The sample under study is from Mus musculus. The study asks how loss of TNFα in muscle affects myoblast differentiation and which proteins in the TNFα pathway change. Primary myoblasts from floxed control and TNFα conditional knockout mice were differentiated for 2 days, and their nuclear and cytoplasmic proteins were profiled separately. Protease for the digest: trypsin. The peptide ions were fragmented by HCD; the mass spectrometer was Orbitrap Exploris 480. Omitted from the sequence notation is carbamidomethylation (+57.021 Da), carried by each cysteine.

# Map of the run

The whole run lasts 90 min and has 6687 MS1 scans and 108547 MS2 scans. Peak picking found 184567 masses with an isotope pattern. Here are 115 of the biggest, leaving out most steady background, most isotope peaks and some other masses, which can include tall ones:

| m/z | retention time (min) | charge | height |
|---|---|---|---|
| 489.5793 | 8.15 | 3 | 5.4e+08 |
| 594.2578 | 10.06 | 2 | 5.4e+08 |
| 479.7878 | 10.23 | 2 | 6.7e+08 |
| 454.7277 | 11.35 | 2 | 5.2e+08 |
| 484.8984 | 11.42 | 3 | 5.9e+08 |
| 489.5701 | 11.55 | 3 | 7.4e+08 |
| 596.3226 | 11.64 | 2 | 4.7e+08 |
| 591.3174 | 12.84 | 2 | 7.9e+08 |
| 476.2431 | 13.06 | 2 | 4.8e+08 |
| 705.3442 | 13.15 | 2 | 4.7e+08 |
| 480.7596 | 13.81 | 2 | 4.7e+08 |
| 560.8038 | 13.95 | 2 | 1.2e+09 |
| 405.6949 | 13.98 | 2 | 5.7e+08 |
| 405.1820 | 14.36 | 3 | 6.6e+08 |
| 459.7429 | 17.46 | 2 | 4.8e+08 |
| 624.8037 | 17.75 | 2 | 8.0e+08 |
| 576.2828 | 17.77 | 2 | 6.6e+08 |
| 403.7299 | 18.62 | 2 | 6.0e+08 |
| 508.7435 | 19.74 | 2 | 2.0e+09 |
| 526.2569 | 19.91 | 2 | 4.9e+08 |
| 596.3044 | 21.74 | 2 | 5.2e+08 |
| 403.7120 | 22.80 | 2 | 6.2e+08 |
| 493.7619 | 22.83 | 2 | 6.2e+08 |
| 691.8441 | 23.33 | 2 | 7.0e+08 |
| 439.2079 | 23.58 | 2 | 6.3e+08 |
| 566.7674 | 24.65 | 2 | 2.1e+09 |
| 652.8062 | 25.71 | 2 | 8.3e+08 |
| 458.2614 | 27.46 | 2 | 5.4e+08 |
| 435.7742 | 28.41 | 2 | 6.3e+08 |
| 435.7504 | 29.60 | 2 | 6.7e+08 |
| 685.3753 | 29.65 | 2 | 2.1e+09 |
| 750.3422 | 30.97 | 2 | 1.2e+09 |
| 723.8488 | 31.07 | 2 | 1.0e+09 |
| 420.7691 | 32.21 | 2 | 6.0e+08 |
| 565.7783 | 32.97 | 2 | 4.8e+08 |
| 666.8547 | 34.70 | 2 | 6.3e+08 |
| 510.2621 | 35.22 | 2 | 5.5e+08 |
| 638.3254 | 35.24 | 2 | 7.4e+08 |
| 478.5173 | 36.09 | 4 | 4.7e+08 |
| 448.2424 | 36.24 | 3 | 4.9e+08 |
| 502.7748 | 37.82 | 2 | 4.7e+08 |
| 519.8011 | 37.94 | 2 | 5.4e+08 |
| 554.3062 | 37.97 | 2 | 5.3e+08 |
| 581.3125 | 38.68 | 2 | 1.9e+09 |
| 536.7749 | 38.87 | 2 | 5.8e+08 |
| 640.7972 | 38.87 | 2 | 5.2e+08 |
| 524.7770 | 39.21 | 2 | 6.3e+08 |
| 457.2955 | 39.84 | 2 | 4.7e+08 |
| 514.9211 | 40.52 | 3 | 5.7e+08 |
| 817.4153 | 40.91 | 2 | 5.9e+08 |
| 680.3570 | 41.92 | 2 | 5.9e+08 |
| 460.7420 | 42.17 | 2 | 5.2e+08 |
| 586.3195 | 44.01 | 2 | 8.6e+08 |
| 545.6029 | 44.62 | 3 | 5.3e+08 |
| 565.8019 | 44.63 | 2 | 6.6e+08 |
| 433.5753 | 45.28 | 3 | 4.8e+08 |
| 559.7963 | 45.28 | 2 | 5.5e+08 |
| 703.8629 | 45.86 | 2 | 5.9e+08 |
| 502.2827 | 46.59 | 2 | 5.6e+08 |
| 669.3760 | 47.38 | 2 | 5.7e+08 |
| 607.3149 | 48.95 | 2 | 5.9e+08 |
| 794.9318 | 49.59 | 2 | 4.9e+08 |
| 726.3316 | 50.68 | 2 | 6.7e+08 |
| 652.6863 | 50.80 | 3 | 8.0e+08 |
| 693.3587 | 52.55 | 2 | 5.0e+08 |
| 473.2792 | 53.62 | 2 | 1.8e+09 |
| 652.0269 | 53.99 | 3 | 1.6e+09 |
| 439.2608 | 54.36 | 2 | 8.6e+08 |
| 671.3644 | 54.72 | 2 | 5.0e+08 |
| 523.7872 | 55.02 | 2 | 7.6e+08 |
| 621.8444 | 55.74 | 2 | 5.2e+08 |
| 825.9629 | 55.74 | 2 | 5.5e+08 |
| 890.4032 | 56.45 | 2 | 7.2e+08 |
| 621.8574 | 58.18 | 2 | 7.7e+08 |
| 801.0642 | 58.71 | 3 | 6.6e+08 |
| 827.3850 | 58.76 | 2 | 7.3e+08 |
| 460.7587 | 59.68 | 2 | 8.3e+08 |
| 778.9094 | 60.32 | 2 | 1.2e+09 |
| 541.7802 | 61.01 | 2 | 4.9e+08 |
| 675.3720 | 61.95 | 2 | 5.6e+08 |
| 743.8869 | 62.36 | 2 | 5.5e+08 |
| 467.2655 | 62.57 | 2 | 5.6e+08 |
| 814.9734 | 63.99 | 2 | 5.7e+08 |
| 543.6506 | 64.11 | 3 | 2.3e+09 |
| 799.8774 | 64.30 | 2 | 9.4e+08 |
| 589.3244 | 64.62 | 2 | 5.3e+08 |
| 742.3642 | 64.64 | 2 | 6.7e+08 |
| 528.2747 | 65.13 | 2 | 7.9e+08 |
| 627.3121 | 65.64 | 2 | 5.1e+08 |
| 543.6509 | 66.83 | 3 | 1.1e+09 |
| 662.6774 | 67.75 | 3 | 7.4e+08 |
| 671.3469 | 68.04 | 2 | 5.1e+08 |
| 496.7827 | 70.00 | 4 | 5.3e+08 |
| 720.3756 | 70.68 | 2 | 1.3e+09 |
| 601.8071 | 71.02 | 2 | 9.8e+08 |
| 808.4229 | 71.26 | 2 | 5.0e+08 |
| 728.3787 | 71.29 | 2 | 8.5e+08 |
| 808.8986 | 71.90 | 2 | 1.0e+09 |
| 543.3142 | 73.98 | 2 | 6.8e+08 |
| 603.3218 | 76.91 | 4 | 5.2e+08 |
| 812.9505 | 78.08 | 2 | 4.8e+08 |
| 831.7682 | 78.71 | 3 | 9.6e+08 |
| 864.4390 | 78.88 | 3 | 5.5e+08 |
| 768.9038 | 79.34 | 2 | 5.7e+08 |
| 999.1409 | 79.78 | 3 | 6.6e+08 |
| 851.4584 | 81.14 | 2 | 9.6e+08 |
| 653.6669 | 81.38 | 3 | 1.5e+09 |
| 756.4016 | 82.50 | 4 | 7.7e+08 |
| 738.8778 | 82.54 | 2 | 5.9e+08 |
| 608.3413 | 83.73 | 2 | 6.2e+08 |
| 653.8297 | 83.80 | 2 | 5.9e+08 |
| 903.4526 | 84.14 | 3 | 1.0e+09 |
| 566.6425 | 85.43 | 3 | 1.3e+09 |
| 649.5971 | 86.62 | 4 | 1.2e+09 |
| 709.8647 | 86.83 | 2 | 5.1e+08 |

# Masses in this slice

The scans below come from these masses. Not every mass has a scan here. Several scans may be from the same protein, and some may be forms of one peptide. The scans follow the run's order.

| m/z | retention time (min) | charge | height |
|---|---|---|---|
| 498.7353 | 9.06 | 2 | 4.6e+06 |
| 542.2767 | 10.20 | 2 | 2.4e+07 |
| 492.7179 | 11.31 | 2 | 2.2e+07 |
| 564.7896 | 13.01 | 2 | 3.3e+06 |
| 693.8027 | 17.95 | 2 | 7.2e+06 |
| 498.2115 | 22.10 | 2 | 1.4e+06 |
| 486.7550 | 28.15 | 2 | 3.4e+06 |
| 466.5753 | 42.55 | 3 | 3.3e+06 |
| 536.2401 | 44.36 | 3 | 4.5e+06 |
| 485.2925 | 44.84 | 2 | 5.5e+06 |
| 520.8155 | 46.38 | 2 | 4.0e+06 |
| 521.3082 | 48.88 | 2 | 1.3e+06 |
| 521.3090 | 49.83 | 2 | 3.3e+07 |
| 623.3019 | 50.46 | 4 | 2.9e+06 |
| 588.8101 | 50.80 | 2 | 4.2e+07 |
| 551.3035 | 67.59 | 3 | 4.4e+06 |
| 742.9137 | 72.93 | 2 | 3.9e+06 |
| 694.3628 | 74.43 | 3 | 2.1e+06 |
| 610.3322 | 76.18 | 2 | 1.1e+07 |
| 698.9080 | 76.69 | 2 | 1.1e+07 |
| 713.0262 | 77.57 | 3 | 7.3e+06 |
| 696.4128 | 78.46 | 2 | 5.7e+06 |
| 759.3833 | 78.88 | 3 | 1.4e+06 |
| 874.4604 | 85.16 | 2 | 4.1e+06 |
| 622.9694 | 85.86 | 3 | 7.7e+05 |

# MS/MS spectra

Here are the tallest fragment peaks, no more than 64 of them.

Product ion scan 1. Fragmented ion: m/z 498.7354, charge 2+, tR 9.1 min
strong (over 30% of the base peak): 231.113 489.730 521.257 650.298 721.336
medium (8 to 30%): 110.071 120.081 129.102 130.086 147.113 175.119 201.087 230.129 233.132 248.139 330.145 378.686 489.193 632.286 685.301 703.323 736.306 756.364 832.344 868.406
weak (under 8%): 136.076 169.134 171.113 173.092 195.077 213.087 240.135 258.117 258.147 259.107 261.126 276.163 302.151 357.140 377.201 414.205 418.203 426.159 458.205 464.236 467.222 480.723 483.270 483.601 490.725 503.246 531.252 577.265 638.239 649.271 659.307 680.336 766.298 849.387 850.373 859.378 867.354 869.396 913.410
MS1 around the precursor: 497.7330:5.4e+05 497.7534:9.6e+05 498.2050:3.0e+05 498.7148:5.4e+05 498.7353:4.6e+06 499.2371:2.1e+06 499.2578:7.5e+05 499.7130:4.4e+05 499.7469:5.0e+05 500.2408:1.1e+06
Interpreted peaks: 120.081 [immonium F] | 129.102 [y1-H2O+] | 130.086 [y1-NH3+] | 147.113 [y1+] | 173.092 [internal AE-CO] | 201.087 [internal AE] | 248.139 [a2+] | 258.147 [y2-H2O+] | 259.107 [b2-NH3+] | 330.145 [b3-NH3+] | 377.201 [y3+] | 458.205 [b4-H2O+] | 464.236 [y4+] | 489.730 [p-H2O++] | 503.246 [y5-H2O+] | 521.257 [y5+] | 632.286 [y6-H2O+] | 650.298 [y6+] | 703.323 [y7-H2O+] | 721.336 [y7+] | 832.344 [b8-H2O+] | 868.406 [y8+]
Shortlist:
1. QFAEGSTEK	very high, 99%
Protein: Protein unc-45 homolog B (Unc45b, Q8CGY6)

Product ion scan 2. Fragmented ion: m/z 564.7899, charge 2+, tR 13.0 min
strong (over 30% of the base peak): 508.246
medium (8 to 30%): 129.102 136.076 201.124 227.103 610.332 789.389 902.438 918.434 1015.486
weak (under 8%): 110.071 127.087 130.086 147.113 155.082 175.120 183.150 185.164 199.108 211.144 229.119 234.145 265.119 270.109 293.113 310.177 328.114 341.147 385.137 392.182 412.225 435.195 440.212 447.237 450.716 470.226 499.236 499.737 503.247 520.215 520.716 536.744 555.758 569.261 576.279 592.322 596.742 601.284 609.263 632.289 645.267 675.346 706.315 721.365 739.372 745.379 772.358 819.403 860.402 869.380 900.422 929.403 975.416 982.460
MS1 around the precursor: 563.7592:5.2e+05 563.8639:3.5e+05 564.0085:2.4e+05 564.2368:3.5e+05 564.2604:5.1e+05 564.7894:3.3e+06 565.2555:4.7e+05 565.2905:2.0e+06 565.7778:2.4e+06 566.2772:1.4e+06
Interpreted peaks: 110.071 [immonium H] | 129.102 [y1-H2O+] | 130.086 [y1-NH3+] | 136.076 [immonium Y] | 147.113 [y1+] | 183.150 [a2+] | 199.108 [internal PE-CO] | 201.124 [internal VE-CO] | 211.144 [b2+] | 227.103 [internal PE] | 229.119 [internal VE] | 310.177 [y2+] | 341.147 [internal PEN] | 440.212 [internal PENV] | 447.237 [y3+] | 450.716 [y7-H2O++] | 499.236 [y8-H2O++] | 499.737 [y8-NH3++] | 508.246 [y8++] | 569.261 [internal PENVE] | 576.279 [y4+] | 675.346 [y5+] | 706.315 [internal PENVEH] | 772.358 [y6-NH3+] | 789.389 [y6+] | 819.403 [b7+] | 900.422 [y7-H2O+] | 918.434 [y7+] | 982.460 [b8+] | 1015.486 [y8+]
Shortlist:
1. IPENVEHYK	very high, 99%
Protein: Alpha-1,3/1,6-mannosyltransferase ALG2 (Alg2, Q9DBE8)

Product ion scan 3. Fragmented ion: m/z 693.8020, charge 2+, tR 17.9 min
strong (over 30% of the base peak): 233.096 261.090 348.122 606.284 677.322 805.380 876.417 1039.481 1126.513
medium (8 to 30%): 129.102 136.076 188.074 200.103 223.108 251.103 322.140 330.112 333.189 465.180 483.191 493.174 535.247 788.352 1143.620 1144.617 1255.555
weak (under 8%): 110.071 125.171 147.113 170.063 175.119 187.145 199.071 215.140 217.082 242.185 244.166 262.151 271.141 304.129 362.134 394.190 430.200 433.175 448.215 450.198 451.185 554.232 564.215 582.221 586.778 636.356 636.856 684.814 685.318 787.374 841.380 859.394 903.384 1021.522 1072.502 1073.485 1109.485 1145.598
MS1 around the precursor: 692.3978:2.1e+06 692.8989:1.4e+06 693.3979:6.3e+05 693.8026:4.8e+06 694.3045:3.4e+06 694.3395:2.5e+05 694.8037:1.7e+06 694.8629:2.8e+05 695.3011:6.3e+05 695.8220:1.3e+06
Interpreted peaks: 136.076 [immonium Y] | 175.119 [y1+] | 199.071 [internal ES-H2O] | 200.103 [internal AQ] | 217.082 [internal ES] | 223.108 [internal SY-CO] | 233.096 [a2+] | 251.103 [internal SY] | 261.090 [b2+] | 262.151 [y2+] | 271.141 [internal AQA] | 304.129 [internal SYA-H2O] | 322.140 [internal SYA] | 330.112 [b3-H2O+] | 333.189 [y3+] | 348.122 [b3+] | 394.190 [y8-H2O++] | 430.200 [y4-H2O+] | 448.215 [y4+] | 450.198 [internal SYAQ] | 451.185 [internal ESYA] | 493.174 [b4-H2O+] | 535.247 [y5+] | 554.232 [a5+] | 564.215 [b5-H2O+] | 582.221 [b5+] | 606.284 [y6+] | 677.322 [y7+] | 787.374 [y8-H2O+] | 788.352 [y8-NH3+] | 805.380 [y8+] | 859.394 [y9-NH3+] | 876.417 [y9+] | 1039.481 [y10+] | 1109.485 [y11-NH3+] | 1126.513 [y11+] | 1255.555 [y12+]
Shortlist:
1. MESYAQAASDASR	very high, 99%
Protein: Protein unc-45 homolog B (Unc45b, Q8CGY6)

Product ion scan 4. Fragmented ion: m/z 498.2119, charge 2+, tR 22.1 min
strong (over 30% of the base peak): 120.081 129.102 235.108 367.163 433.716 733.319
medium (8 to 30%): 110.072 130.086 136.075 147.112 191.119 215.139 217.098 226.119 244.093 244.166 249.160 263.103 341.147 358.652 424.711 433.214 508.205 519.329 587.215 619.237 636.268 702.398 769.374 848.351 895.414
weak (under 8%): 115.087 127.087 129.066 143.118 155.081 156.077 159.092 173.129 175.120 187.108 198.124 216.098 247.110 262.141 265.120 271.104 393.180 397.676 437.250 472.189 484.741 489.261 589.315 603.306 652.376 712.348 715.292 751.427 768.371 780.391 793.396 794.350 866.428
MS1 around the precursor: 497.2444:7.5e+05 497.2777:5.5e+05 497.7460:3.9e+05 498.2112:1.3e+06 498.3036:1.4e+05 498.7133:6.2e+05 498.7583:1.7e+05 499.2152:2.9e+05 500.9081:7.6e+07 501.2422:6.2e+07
Interpreted peaks: 120.081 [immonium F] | 129.102 [y1-H2O+] | 130.086 [y1-NH3+] | 147.112 [y1+] | 198.124 [internal PQ-CO] | 216.098 [internal QD-CO] | 226.119 [internal PQ] | 235.108 [a2+] | 244.093 [internal QD] | 262.141 [y2+] | 263.103 [b2+] | 341.147 [internal DPQ] | 358.652 [y6-NH3++] | 367.163 [y6++] | 393.180 [y3+] | 472.189 [internal PQDM] | 508.205 [y4+] | 587.215 [internal PQDMD] | 619.237 [y5-NH3+] | 636.268 [y5+] | 733.319 [y6+] | 848.351 [y7+]
Shortlist:
1. FDPQDMDK	very high, 99%
Protein: Protein unc-45 homolog B (Unc45b, Q8CGY6)

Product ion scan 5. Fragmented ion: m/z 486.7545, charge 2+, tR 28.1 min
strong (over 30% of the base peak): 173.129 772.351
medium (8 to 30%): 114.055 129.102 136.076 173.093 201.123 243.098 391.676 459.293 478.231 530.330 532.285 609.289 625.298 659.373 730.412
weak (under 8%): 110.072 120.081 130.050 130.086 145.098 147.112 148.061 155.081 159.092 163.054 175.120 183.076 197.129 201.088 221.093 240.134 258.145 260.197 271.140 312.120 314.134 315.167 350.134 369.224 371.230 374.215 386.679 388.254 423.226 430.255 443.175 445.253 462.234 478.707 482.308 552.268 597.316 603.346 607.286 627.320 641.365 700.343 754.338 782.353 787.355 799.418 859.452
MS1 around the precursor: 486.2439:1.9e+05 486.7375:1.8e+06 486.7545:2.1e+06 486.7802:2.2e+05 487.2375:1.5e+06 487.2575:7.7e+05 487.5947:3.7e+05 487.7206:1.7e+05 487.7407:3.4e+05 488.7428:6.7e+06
Interpreted peaks: 114.055 [b1+] | 129.102 [y1-H2O+] | 130.086 [y1-NH3+] | 147.112 [y1+] | 243.098 [b2+] | 260.197 [y2+] | 271.140 [internal AAQ] | 314.134 [b3+] | 371.230 [y3-NH3+] | 388.254 [y3+] | 443.175 [b4+] | 459.293 [y4+] | 530.330 [y5+] | 641.365 [y6-H2O+] | 659.373 [y6+] | 730.412 [y7+] | 859.452 [y8+]
Shortlist:
1. (+42.01)-AEAEAAQLK	very high, 99%
Protein: Protein unc-45 homolog B (Unc45b, Q8CGY6)

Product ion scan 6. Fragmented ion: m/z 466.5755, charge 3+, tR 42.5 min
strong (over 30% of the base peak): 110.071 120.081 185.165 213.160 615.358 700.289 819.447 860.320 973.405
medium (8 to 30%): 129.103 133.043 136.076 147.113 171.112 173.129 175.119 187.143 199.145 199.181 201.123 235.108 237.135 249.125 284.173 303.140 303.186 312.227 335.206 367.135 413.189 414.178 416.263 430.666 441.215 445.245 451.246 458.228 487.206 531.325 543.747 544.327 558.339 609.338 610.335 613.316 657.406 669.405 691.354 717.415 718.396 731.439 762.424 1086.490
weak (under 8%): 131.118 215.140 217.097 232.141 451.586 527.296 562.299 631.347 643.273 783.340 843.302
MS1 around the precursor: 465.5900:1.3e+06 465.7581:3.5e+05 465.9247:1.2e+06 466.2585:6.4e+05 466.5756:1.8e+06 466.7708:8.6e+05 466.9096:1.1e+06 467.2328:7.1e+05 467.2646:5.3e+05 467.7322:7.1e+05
Interpreted peaks: 110.071 [immonium H] | 129.103 [y1-H2O+] | 133.043 [immonium C(cam)] | 147.113 [y1+] | 185.165 [a2+] | 213.160 [b2+] | 284.173 [y2+] | 312.227 [b3+] | 430.666 [y7++] | 487.206 [y8++] | 543.747 [y9++] | 643.273 [y5+] | 700.289 [y6+] | 843.302 [y7-NH3+] | 860.320 [y7+] | 973.405 [y8+] | 1086.490 [y9+]
Shortlist:
1. LVVLLCGEDDHK	very high, 99%
Protein: Protein unc-45 homolog B (Unc45b, Q8CGY6)

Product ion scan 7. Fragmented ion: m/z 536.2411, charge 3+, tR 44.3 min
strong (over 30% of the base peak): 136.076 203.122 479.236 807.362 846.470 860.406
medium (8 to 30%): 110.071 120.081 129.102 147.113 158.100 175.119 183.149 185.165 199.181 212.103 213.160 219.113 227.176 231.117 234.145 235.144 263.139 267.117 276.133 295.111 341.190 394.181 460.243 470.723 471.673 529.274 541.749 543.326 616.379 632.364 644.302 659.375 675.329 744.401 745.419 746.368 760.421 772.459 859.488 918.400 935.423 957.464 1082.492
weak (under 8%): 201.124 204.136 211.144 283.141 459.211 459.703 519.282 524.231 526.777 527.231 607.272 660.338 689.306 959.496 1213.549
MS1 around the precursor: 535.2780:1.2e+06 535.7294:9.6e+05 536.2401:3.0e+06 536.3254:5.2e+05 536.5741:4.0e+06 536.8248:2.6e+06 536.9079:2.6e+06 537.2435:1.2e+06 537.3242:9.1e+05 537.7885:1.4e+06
Interpreted peaks: none made
Shortlist: no peptide assigned

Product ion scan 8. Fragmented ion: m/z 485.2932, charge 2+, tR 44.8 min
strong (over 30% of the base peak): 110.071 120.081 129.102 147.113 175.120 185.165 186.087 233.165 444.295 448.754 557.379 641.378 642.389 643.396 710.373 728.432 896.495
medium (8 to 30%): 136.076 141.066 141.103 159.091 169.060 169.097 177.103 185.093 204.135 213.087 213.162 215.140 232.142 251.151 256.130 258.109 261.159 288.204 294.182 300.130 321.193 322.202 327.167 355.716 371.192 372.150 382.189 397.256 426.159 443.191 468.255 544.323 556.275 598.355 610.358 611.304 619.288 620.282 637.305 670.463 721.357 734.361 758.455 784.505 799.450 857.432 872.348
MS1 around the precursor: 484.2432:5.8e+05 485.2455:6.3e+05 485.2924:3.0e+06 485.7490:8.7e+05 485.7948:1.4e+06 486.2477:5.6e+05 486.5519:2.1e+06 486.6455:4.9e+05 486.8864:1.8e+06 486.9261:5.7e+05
Interpreted peaks: 169.060 [b2-NH3+] | 175.120 [y1+] | 186.087 [b2+] | 232.142 [y2+] | 300.130 [b3+] | 444.295 [y4+] | 557.379 [y5+] | 670.463 [y6+] | 784.505 [y7+]
Shortlist:
1. ANNLIVLGR	high, 90%
Protein: Protein unc-45 homolog B (Unc45b, Q8CGY6)

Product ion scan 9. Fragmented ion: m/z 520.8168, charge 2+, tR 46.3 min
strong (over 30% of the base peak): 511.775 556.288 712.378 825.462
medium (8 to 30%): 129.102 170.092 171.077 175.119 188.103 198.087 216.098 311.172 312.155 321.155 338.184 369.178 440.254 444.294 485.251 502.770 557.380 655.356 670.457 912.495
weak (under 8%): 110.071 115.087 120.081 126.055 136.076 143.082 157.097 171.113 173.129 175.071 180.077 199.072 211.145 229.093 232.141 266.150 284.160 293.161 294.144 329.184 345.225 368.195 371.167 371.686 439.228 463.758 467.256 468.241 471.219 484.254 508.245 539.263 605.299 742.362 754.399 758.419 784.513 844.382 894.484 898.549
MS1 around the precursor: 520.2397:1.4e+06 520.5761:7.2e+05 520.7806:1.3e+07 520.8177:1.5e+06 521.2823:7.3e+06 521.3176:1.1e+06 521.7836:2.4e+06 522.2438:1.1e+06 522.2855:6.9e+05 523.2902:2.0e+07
Relative to scan 8, the neutral mass is about 71.05 Da heavier. Shared peaks include scan 8's y1+, y2+, y4+, y5+, y6+ and y7+. Shifted by that mass: that scan's b3+ to 371.167 (b4+ here).
Interpreted peaks: 115.087 [a2+] | 143.082 [b2+] | 175.119 [y1+] | 232.141 [y2+] | 345.225 [y3+] | 371.167 [b4+] | 444.294 [y4+] | 484.254 [b5+] | 557.380 [y5+] | 670.457 [y6+] | 784.513 [y7+] | 898.549 [y8+]
Shortlist:
1. AANNLIVLGR	high, 90%
Protein: Protein unc-45 homolog B (Unc45b, Q8CGY6)

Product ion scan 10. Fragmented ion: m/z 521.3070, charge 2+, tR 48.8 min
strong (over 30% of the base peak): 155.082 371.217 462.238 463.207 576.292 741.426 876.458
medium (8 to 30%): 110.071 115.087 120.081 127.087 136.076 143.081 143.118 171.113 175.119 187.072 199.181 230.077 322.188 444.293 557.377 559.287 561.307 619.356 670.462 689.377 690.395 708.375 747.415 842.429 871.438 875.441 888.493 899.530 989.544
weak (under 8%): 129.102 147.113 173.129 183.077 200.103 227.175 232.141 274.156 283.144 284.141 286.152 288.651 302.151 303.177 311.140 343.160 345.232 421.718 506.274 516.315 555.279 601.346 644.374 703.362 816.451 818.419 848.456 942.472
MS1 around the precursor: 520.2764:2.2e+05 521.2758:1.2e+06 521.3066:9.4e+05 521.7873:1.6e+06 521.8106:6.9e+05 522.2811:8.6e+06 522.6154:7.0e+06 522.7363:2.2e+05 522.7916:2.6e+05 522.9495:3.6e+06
Compared with scan 9, the neutral mass is about 0.98 Da heavier. The peaks in common include that scan's b2+, y1+, y2+, y4+, y5+ and y6+. Moved by the same mass: that scan's y8+ to 899.530.
Interpreted peaks: 115.087 [a2+] | 143.081 [b2+] | 175.119 [y1+] | 232.141 [y2+] | 444.293 [y4+] | 557.377 [y5+] | 670.462 [y6+] | 899.530 [y8+]
Shortlist:
1. AAN(+0.98)NLIVLGR	low, 60%
2. AANN(+0.98)LIVLGR	very low, 25%
Protein: Protein unc-45 homolog B (Unc45b, Q8CGY6)

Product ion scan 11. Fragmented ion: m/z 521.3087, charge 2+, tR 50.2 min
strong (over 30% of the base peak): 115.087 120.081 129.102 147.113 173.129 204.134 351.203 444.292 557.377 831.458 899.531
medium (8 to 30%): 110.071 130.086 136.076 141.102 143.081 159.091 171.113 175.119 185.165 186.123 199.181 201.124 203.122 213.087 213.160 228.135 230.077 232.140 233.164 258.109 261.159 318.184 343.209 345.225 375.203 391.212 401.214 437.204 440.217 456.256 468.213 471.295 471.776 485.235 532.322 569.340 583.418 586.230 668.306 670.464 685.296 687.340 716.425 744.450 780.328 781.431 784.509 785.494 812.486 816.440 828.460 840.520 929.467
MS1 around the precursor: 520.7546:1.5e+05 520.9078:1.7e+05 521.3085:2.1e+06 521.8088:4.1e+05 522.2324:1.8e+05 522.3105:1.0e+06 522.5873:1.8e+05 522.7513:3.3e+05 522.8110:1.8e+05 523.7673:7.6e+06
Against scan 9, the neutral mass is about 0.98 Da heavier. Shared peaks include scan 9's b2+, y1+, y2+, y3+, y4+, y5+, y6+ and y7+. Moved by the same mass: scan 9's b5+ to 485.235, y8+ to 899.531.
Interpreted peaks: 115.087 [a2+] | 143.081 [b2+] | 175.119 [y1+] | 232.140 [y2+] | 258.109 [b3+] | 345.225 [y3+] | 444.292 [y4+] | 468.213 [b5-NH3+] | 485.235 [b5+] | 557.377 [y5+] | 670.464 [y6+] | 784.509 [y7+] | 899.531 [y8+]
Shortlist:
1. AAN(+0.98)NLIVLGR	high, 95%
Protein: Protein unc-45 homolog B (Unc45b, Q8CGY6)

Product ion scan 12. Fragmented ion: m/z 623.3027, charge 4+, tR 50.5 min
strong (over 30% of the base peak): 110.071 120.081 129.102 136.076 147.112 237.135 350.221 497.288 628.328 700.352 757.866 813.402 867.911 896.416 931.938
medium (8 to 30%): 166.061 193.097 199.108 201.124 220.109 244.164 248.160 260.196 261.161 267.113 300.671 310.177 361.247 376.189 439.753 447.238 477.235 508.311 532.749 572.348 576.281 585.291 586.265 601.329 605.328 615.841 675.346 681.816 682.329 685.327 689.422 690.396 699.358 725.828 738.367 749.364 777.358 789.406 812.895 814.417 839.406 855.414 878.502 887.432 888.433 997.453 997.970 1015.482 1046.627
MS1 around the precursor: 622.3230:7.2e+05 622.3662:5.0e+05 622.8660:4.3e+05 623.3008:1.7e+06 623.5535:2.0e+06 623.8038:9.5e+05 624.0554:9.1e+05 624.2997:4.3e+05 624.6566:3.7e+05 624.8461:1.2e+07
Compared with scan 2, the neutral mass is about 1361.62 Da heavier. The peaks in common include that scan's y1+, y2+, y3+, y4+, y5+ and y8+.
Interpreted peaks: 110.071 [immonium H] | 120.081 [immonium F] | 129.102 [y1-H2O+] | 136.076 [immonium Y] | 147.112 [y1+] | 237.135 [b2+] | 261.161 [internal LF] | 310.177 [y2+] | 350.221 [b3+] | 447.238 [y3+] | 497.288 [b4+] | 576.281 [y4+] | 628.328 [b5+] | 675.346 [y5+] | 681.816 [b12++] | 699.358 [b6+] | 700.352 [y11++] | 738.367 [b13++] | 749.364 [y12-NH3++] | 757.866 [y12++] | 813.402 [b8+] | 839.406 [y13++] | 867.911 [y14++] | 896.416 [y15++] | 931.938 [y16++] | 997.453 [y17++] | 1015.482 [y8+]
Shortlist:
1. VHLFMAGGYDDRIPENVEHYK	very high, 99%
Protein: Alpha-1,3/1,6-mannosyltransferase ALG2 (Alg2, Q9DBE8)

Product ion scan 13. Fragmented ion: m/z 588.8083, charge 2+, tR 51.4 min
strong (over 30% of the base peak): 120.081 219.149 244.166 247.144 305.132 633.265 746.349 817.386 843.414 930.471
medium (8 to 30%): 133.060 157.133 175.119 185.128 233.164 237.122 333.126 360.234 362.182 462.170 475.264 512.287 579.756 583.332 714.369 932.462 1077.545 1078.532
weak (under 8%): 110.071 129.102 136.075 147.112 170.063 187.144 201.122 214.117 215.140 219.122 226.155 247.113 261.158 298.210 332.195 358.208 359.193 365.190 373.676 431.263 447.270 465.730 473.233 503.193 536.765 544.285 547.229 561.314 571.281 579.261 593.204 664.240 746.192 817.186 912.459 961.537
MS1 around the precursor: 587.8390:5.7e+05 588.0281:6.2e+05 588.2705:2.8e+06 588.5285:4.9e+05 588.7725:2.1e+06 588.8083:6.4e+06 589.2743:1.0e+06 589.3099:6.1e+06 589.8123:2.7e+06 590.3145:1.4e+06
Interpreted peaks: 120.081 [immonium F] | 129.102 [y1-H2O+] | 147.112 [y1+] | 157.133 [internal LA-CO] | 185.128 [internal LA] | 219.149 [a2+] | 226.155 [y2-H2O+] | 233.164 [internal FL-CO] | 244.166 [y2+] | 247.144 [b2+] | 261.158 [internal FL] | 298.210 [internal LAL] | 332.195 [internal FLA] | 358.208 [y3+] | 373.676 [y6++] | 431.263 [b4+] | 473.233 [y4+] | 503.193 [internal LCDN] | 633.265 [y5+] | 746.349 [y6+] | 817.386 [y7+] | 912.459 [y8-H2O+] | 930.471 [y8+] | 1077.545 [y9+]
Shortlist:
1. VFLALCDNPK	very high, 99%
Protein: Protein unc-45 homolog B (Unc45b, Q8CGY6)

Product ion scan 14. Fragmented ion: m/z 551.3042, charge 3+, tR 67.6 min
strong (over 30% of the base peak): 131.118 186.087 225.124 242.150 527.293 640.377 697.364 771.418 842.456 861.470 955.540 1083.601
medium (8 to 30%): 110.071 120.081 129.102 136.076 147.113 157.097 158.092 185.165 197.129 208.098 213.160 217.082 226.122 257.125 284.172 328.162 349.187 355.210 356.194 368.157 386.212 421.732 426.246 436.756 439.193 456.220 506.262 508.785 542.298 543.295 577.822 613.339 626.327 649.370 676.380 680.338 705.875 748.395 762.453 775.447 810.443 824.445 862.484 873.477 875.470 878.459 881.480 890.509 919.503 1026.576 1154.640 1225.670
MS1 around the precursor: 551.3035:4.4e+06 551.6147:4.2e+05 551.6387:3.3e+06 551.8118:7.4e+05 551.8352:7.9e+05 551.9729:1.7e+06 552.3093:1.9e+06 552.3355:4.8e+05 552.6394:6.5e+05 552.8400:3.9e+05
Interpreted peaks: 110.071 [immonium H] | 129.102 [y1-H2O+] | 147.113 [y1+] | 158.092 [internal NA-CO] | 186.087 [internal NA] | 225.124 [b2-NH3+] | 242.150 [b2+] | 257.125 [internal NAA] | 284.172 [y2+] | 328.162 [internal NAAA] | 355.210 [y3+] | 356.194 [b3+] | 386.212 [y7++] | 421.732 [y8++] | 426.246 [y4+] | 527.293 [y5+] | 542.298 [y11++] | 577.822 [y12++] | 613.339 [y13++] | 626.327 [b7+] | 640.377 [y6+] | 680.338 [b8-NH3+] | 697.364 [b8+] | 705.875 [y15++] | 771.418 [y7+] | 810.443 [b9+] | 824.445 [y8-H2O+] | 842.456 [y8+] | 881.480 [b10+] | 955.540 [y9+] | 1026.576 [y10+] | 1083.601 [y11+] | 1154.640 [y12+] | 1225.670 [y13+]
Shortlist:
1. LQNAAAGALAMLTAAHK	very high, 99%
Protein: Protein unc-45 homolog B (Unc45b, Q8CGY6)

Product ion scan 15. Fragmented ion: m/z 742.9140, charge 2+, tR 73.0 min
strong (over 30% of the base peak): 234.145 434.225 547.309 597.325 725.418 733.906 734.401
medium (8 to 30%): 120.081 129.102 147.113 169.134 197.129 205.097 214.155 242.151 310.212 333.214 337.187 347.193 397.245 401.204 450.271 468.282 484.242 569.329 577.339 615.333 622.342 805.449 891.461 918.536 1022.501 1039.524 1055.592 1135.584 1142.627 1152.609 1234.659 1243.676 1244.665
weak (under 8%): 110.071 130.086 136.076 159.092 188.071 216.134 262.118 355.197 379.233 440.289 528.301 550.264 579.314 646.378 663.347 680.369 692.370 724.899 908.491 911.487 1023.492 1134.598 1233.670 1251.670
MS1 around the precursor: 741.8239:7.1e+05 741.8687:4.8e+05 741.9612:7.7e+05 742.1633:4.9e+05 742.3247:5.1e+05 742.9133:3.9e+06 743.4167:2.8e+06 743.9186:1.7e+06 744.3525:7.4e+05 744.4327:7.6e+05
Interpreted peaks: 110.071 [immonium H] | 129.102 [y1-H2O+] | 130.086 [y1-NH3+] | 147.113 [y1+] | 214.155 [a2+] | 216.134 [y2-H2O+] | 234.145 [y2+] | 242.151 [b2+] | 333.214 [y3+] | 528.301 [y9++] | 550.264 [b5-NH3+] | 577.339 [y5+] | 622.342 [y11++] | 663.347 [b6-NH3+] | 680.369 [b6+] | 692.370 [y6+] | 733.906 [p-H2O++] | 734.401 [p-NH3++] | 805.449 [y7+] | 891.461 [b8-NH3+] | 908.491 [b8+] | 918.536 [y8+] | 1022.501 [b9-NH3+] | 1039.524 [b9+] | 1055.592 [y9+] | 1134.598 [b10-H2O+] | 1135.584 [b10-NH3+] | 1142.627 [y10+] | 1152.609 [b10+] | 1233.670 [b11-H2O+] | 1234.659 [b11-NH3+] | 1243.676 [y11+] | 1251.670 [b11+]
Shortlist:
1. QITSHLLDMLVSK	very high, 99%
Protein: Protein unc-45 homolog B (Unc45b, Q8CGY6)

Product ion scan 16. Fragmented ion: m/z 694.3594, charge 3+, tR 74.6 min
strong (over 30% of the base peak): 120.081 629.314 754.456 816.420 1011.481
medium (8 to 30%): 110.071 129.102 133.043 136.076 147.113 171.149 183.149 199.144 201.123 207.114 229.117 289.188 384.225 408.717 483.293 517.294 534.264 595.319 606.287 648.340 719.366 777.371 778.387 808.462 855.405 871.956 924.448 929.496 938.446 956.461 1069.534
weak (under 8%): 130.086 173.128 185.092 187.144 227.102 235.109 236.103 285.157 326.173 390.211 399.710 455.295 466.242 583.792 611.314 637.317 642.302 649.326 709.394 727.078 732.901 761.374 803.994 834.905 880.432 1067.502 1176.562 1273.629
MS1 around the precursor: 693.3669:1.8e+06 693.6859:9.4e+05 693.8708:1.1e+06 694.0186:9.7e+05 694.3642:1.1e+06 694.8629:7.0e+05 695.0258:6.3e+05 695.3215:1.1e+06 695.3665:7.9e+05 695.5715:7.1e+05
Interpreted peaks: 133.043 [immonium C(cam)] | 171.149 [a2+] | 199.144 [b2+] | 285.157 [internal VGQ] | 326.173 [internal PDL] | 384.225 [b4+] | 390.211 [y3+] | 399.710 [y7-H2O++] | 408.717 [y7++] | 455.295 [a5+] | 483.293 [b5+] | 606.287 [y5+] | 637.317 [y11++] | 719.366 [y6+] | 808.462 [b8+] | 816.420 [y7+] | 929.496 [y8+] | 1176.562 [y10+] | 1273.629 [y11+]
Shortlist:
1. VVGQVPDLPSCLPLTDNTR	very high, 99%
Protein: Protein unc-45 homolog B (Unc45b, Q8CGY6)
Another precursor seems to contribute: KEEEIPETISFEMLDAAK, 3+, precursor 694.01. Ions: 147.113 [y1+] | 289.188 [y3+] | 629.314 [b5+] | 648.340 [y6+] | 924.448 [y8+] | 956.461 [b8+] | 1011.481 [y9+]

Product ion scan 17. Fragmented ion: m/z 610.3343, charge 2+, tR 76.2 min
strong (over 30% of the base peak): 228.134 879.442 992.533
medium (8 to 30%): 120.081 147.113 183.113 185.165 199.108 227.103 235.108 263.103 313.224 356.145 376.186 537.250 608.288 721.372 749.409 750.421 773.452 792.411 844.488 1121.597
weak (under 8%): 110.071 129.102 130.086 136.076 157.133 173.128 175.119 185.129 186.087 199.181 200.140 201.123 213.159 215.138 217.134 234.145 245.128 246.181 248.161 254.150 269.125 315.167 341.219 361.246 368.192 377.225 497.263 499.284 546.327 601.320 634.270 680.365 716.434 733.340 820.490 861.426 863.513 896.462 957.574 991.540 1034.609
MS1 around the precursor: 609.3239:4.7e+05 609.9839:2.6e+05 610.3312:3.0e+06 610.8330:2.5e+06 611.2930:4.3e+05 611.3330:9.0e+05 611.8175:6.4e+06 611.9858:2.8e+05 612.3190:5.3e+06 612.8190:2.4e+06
Interpreted peaks: 129.102 [y1-H2O+] | 130.086 [y1-NH3+] | 147.113 [y1+] | 157.133 [internal AL-CO] | 173.128 [internal IS-CO] | 183.113 [internal IS-H2O] | 185.129 [internal AL] | 185.165 [internal VI-CO] | 200.140 [a3+] | 201.123 [internal IS] | 213.159 [internal VI] | 228.134 [b3+] | 246.181 [y2+] | 313.224 [a4+] | 341.219 [b4+] | 377.225 [y3+] | 499.284 [b6+] | 537.250 [y4+] | 601.320 [p-H2O++] | 608.288 [y5+] | 721.372 [y6+] | 792.411 [y7+] | 861.426 [y8-H2O+] | 879.442 [y8+] | 992.533 [y9+]
Shortlist:
1. AGVISALACMVK	very high, 99%
Protein: Protein unc-45 homolog B (Unc45b, Q8CGY6)

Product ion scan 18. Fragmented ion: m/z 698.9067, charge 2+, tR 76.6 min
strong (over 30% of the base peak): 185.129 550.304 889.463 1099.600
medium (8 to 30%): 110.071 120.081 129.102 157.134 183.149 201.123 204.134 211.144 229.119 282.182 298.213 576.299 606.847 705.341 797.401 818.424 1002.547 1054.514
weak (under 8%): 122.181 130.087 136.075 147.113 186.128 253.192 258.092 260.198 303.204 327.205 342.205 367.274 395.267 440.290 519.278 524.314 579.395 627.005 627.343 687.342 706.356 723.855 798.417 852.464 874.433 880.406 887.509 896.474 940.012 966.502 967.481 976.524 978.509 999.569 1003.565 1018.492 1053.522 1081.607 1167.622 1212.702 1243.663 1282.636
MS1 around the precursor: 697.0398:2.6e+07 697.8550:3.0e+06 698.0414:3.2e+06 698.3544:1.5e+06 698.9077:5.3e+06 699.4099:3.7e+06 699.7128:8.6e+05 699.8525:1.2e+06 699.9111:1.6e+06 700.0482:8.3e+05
Interpreted peaks: 129.102 [y1-H2O+] | 130.087 [y1-NH3+] | 147.113 [y1+] | 157.134 [a2+] | 183.149 [internal IP-CO] | 185.129 [b2+] | 204.134 [y2+] | 211.144 [internal IP] | 282.182 [internal PLA] | 298.213 [b3+] | 303.204 [y3+] | 395.267 [b4+] | 519.278 [y5+] | 550.304 [y11++] | 576.299 [y6+] | 606.847 [y12++] | 705.341 [y7+] | 818.424 [y8+] | 889.463 [y9+] | 1002.547 [y10+] | 1099.600 [y11+]
Shortlist:
1. ALIPLALEGTDVGK	very high, 99%
Protein: Protein unc-45 homolog B (Unc45b, Q8CGY6)

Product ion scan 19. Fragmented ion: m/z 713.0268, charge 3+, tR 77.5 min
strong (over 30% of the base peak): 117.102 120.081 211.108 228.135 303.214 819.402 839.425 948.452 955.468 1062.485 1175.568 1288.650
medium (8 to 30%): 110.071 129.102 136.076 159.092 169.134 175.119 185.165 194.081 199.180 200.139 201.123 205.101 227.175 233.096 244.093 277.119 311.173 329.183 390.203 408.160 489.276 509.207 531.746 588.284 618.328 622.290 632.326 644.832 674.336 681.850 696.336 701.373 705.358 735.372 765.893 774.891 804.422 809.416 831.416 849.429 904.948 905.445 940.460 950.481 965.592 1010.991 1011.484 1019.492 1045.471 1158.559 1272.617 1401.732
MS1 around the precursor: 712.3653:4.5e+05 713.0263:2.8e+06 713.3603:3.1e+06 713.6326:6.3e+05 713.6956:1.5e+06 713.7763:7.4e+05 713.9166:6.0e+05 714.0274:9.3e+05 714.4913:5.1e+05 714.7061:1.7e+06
Interpreted peaks: 120.081 [immonium F] | 175.119 [y1+] | 199.180 [internal IL-CO] | 200.139 [a2+] | 205.101 [internal TM-CO] | 211.108 [b2-NH3+] | 227.175 [internal IL] | 228.135 [b2+] | 233.096 [internal TM] | 244.093 [internal NE] | 277.119 [internal FE] | 303.214 [y2+] | 311.173 [b3-H2O+] | 329.183 [b3+] | 390.203 [internal FEI] | 408.160 [internal MFE] | 489.276 [y4+] | 509.207 [internal TMFE] | 531.746 [y9++] | 588.284 [y10++] | 618.328 [y5+] | 644.832 [y11++] | 701.373 [y12++] | 705.358 [y6+] | 765.893 [y13++] | 819.402 [y7+] | 831.416 [b7-H2O+] | 839.425 [y14++] | 849.429 [b7+] | 904.948 [y15++] | 905.445 [y15++ isotope] | 948.452 [y8+] | 955.468 [y16++] | 1010.991 [y17-NH3++] | 1011.484 [y17-NH3++ isotope] | 1019.492 [y17++] | 1045.471 [y9-NH3+] | 1062.485 [y9+] | 1158.559 [y10-NH3+] | 1175.568 [y10+] | 1288.650 [y11+] | 1401.732 [y12+]
Shortlist:
1. VQTMFEILLNENSEADKR	very high, 99%
Protein: Protein unc-45 homolog B (Unc45b, Q8CGY6)

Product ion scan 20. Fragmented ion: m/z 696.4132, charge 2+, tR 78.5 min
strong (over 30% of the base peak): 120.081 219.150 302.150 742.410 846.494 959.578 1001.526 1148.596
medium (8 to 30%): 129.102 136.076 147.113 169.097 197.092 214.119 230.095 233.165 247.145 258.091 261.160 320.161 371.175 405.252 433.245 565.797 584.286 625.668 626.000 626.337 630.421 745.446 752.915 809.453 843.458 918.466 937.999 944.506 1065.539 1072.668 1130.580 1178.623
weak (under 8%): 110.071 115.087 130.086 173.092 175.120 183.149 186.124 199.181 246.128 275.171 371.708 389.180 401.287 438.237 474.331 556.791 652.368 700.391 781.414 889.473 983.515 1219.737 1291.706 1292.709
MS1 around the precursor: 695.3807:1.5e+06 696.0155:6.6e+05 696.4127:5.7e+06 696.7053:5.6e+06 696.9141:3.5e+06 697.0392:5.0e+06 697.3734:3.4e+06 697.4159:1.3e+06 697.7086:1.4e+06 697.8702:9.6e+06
Interpreted peaks: 120.081 [immonium F] | 129.102 [y1-H2O+] | 130.086 [y1-NH3+] | 147.113 [y1+] | 173.092 [b2+] | 233.165 [internal FI-CO] | 261.160 [internal FI] | 302.150 [b3-H2O+] | 320.161 [b3+] | 405.252 [a4+] | 433.245 [b4+] | 474.331 [y4+] | 630.421 [y6+] | 745.446 [y7+] | 846.494 [y8+] | 959.578 [y9+] | 1001.526 [b10-H2O+] | 1072.668 [y10+] | 1219.737 [y11+]
Shortlist:
1. ATFIITN(+0.98)GVTLLK	very high, 99%
Protein: Protein unc-45 homolog B (Unc45b, Q8CGY6)

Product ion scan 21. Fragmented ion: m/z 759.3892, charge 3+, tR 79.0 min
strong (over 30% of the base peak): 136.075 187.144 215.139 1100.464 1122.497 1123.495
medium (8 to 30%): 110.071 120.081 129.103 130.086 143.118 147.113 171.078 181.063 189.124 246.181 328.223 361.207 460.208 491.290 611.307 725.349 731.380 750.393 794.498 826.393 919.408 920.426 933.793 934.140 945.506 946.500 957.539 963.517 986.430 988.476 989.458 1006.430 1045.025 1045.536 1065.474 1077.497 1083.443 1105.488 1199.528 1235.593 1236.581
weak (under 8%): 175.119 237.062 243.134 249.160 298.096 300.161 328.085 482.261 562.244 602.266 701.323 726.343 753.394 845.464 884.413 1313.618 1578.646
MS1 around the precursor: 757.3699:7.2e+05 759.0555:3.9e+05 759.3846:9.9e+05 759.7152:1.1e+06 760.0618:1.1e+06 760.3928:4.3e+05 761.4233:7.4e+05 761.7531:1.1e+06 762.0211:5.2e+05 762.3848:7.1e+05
Interpreted peaks: 129.103 [y1-H2O+] | 130.086 [y1-NH3+] | 136.075 [immonium Y] | 147.113 [y1+] | 187.144 [a2+] | 215.139 [b2+] | 246.181 [y2+] | 328.223 [b3+] | 361.207 [y3+] | 491.290 [b4+] | 611.307 [y5+] | 725.349 [y6+] | 826.393 [y7+] | 884.413 [y16-NH3++] | 945.506 [b9-H2O+] | 946.500 [b9-NH3+] | 963.517 [b9+] | 986.430 [y8+] | 1083.443 [y9-NH3+] | 1100.464 [y9+] | 1199.528 [y10+]
Shortlist:
1. TILYSVANTLVNCTNSYDVK with an M+1 precursor	high, 90%
Protein: Protein unc-45 homolog B (Unc45b, Q8CGY6)

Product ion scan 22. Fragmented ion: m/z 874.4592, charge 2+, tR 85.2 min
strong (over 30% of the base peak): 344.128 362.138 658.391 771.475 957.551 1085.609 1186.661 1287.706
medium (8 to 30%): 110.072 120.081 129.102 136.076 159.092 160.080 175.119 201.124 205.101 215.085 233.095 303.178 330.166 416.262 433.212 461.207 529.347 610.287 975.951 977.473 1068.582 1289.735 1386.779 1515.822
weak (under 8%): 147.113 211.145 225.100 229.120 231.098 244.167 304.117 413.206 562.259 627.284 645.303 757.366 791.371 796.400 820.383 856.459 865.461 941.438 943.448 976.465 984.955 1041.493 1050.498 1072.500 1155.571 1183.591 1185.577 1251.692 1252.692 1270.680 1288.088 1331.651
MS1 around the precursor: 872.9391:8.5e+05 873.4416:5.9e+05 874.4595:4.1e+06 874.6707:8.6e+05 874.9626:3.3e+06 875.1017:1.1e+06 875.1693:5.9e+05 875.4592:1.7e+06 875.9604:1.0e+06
Interpreted peaks: 159.092 [immonium W] | 175.119 [y1+] | 201.124 [internal VT] | 205.101 [a2+] | 215.085 [b2-H2O+] | 229.120 [internal EV] | 231.098 [internal TE] | 233.095 [b2+] | 303.178 [y2+] | 330.166 [internal TEV] | 344.128 [b3-H2O+] | 362.138 [b3+] | 416.262 [y3+] | 433.212 [a4+] | 461.207 [b4+] | 529.347 [y4+] | 562.259 [b5+] | 658.391 [y5+] | 771.475 [y6+] | 865.461 [p-H2O++] | 957.551 [y7+] | 1068.582 [y8-NH3+] | 1085.609 [y8+] | 1186.661 [y9+] | 1270.680 [y10-NH3+] | 1287.706 [y10+] | 1386.779 [y11+] | 1515.822 [y12+]
Shortlist:
1. MTEVTTQWLEILQR	very high, 99%
Protein: Protein unc-45 homolog B (Unc45b, Q8CGY6)

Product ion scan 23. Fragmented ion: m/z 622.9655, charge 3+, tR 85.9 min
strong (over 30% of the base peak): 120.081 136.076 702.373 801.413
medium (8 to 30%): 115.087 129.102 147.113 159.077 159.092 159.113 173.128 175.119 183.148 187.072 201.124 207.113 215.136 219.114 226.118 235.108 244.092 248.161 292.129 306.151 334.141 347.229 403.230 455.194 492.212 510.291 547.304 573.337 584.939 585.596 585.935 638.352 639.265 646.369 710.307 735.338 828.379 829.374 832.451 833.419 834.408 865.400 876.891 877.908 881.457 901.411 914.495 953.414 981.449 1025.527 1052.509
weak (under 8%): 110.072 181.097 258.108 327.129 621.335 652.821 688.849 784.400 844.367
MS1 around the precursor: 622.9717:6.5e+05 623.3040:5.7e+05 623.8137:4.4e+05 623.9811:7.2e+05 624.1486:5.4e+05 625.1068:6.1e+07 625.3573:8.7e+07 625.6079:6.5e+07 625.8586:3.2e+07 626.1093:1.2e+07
Interpreted peaks: 120.081 [immonium F] | 129.102 [y1-H2O+] | 136.076 [immonium Y] | 147.113 [y1+] | 159.077 [internal SA] | 173.128 [internal VT-CO] | 187.072 [internal AD] | 201.124 [internal VT] | 207.113 [a2+] | 219.114 [internal AF] | 235.108 [b2+] | 244.092 [internal DQ] | 248.161 [y2+] | 258.108 [internal ADA] | 292.129 [internal YQ] | 334.141 [internal DAF] | 347.229 [y3+] | 455.194 [internal YQY] | 492.212 [b5+] | 510.291 [y4+] | 621.335 [y5-NH3+] | 638.352 [y5+] | 710.307 [b7+] | 784.400 [y6-NH3+] | 801.413 [y6+] | 914.495 [y7+] | 953.414 [b9+] | 1025.527 [y8-NH3+]
Shortlist:
1. FSADAFADQLYQYVTK	high, 90%
Protein: Alpha-1,3/1,6-mannosyltransferase ALG2 (Alg2, Q9DBE8)

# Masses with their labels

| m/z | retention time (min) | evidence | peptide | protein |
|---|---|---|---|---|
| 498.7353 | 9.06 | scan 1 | QFAEGSTEK | Unc45b |
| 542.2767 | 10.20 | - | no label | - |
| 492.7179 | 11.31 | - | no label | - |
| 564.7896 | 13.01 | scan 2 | IPENVEHYK | Alg2 |
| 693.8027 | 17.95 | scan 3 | MESYAQAASDASR | Unc45b |
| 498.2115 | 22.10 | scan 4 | FDPQDMDK | Unc45b |
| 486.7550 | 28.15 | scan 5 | (+42.01)-AEAEAAQLK | Unc45b |
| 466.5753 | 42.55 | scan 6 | LVVLLCGEDDHK | Unc45b |
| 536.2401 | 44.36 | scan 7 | no label | - |
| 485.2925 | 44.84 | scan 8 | ANNLIVLGR | Unc45b |
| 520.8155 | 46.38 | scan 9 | AANNLIVLGR | Unc45b |
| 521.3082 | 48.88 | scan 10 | AAN(+0.98)NLIVLGR (site uncertain) | Unc45b |
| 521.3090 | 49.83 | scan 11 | AAN(+0.98)NLIVLGR | Unc45b |
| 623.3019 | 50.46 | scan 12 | VHLFMAGGYDDRIPENVEHYK | Alg2 |
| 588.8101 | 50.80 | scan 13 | VFLALCDNPK | Unc45b |
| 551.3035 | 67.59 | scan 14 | LQNAAAGALAMLTAAHK | Unc45b |
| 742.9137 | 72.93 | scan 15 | QITSHLLDMLVSK | Unc45b |
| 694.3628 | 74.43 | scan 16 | VVGQVPDLPSCLPLTDNTR | Unc45b |
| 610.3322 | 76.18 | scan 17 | AGVISALACMVK | Unc45b |
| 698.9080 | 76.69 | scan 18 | ALIPLALEGTDVGK | Unc45b |
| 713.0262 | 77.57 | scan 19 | VQTMFEILLNENSEADKR | Unc45b |
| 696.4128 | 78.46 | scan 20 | ATFIITN(+0.98)GVTLLK | Unc45b |
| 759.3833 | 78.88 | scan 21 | TILYSVANTLVNCTNSYDVK with an M+1 precursor | Unc45b |
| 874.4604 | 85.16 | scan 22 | MTEVTTQWLEILQR | Unc45b |
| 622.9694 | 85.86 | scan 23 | FSADAFADQLYQYVTK | Alg2 |

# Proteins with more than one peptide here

- Scans 1, 3, 4, 5, 6, 8, 9, 10, 11, 13, 14, 15, 16, 17, 18, 19, 20, 21 and 22: 17 peptides of Protein unc-45 homolog B (Unc45b, Q8CGY6). These scans cover residues 2-10, 56-68, 138-155, 158-167, 277-289, 334-352, 387-394, 455-467, 501-509, 570-589, 628-639, 656-665, 678-691, 808-836 and 842-855 of its 931 residues.
- Scans 2, 12 and 23: 3 peptides of Alpha-1,3/1,6-mannosyltransferase ALG2 (Alg2, Q9DBE8). These scans cover residues 262-282 and 398-413 of its 415 residues.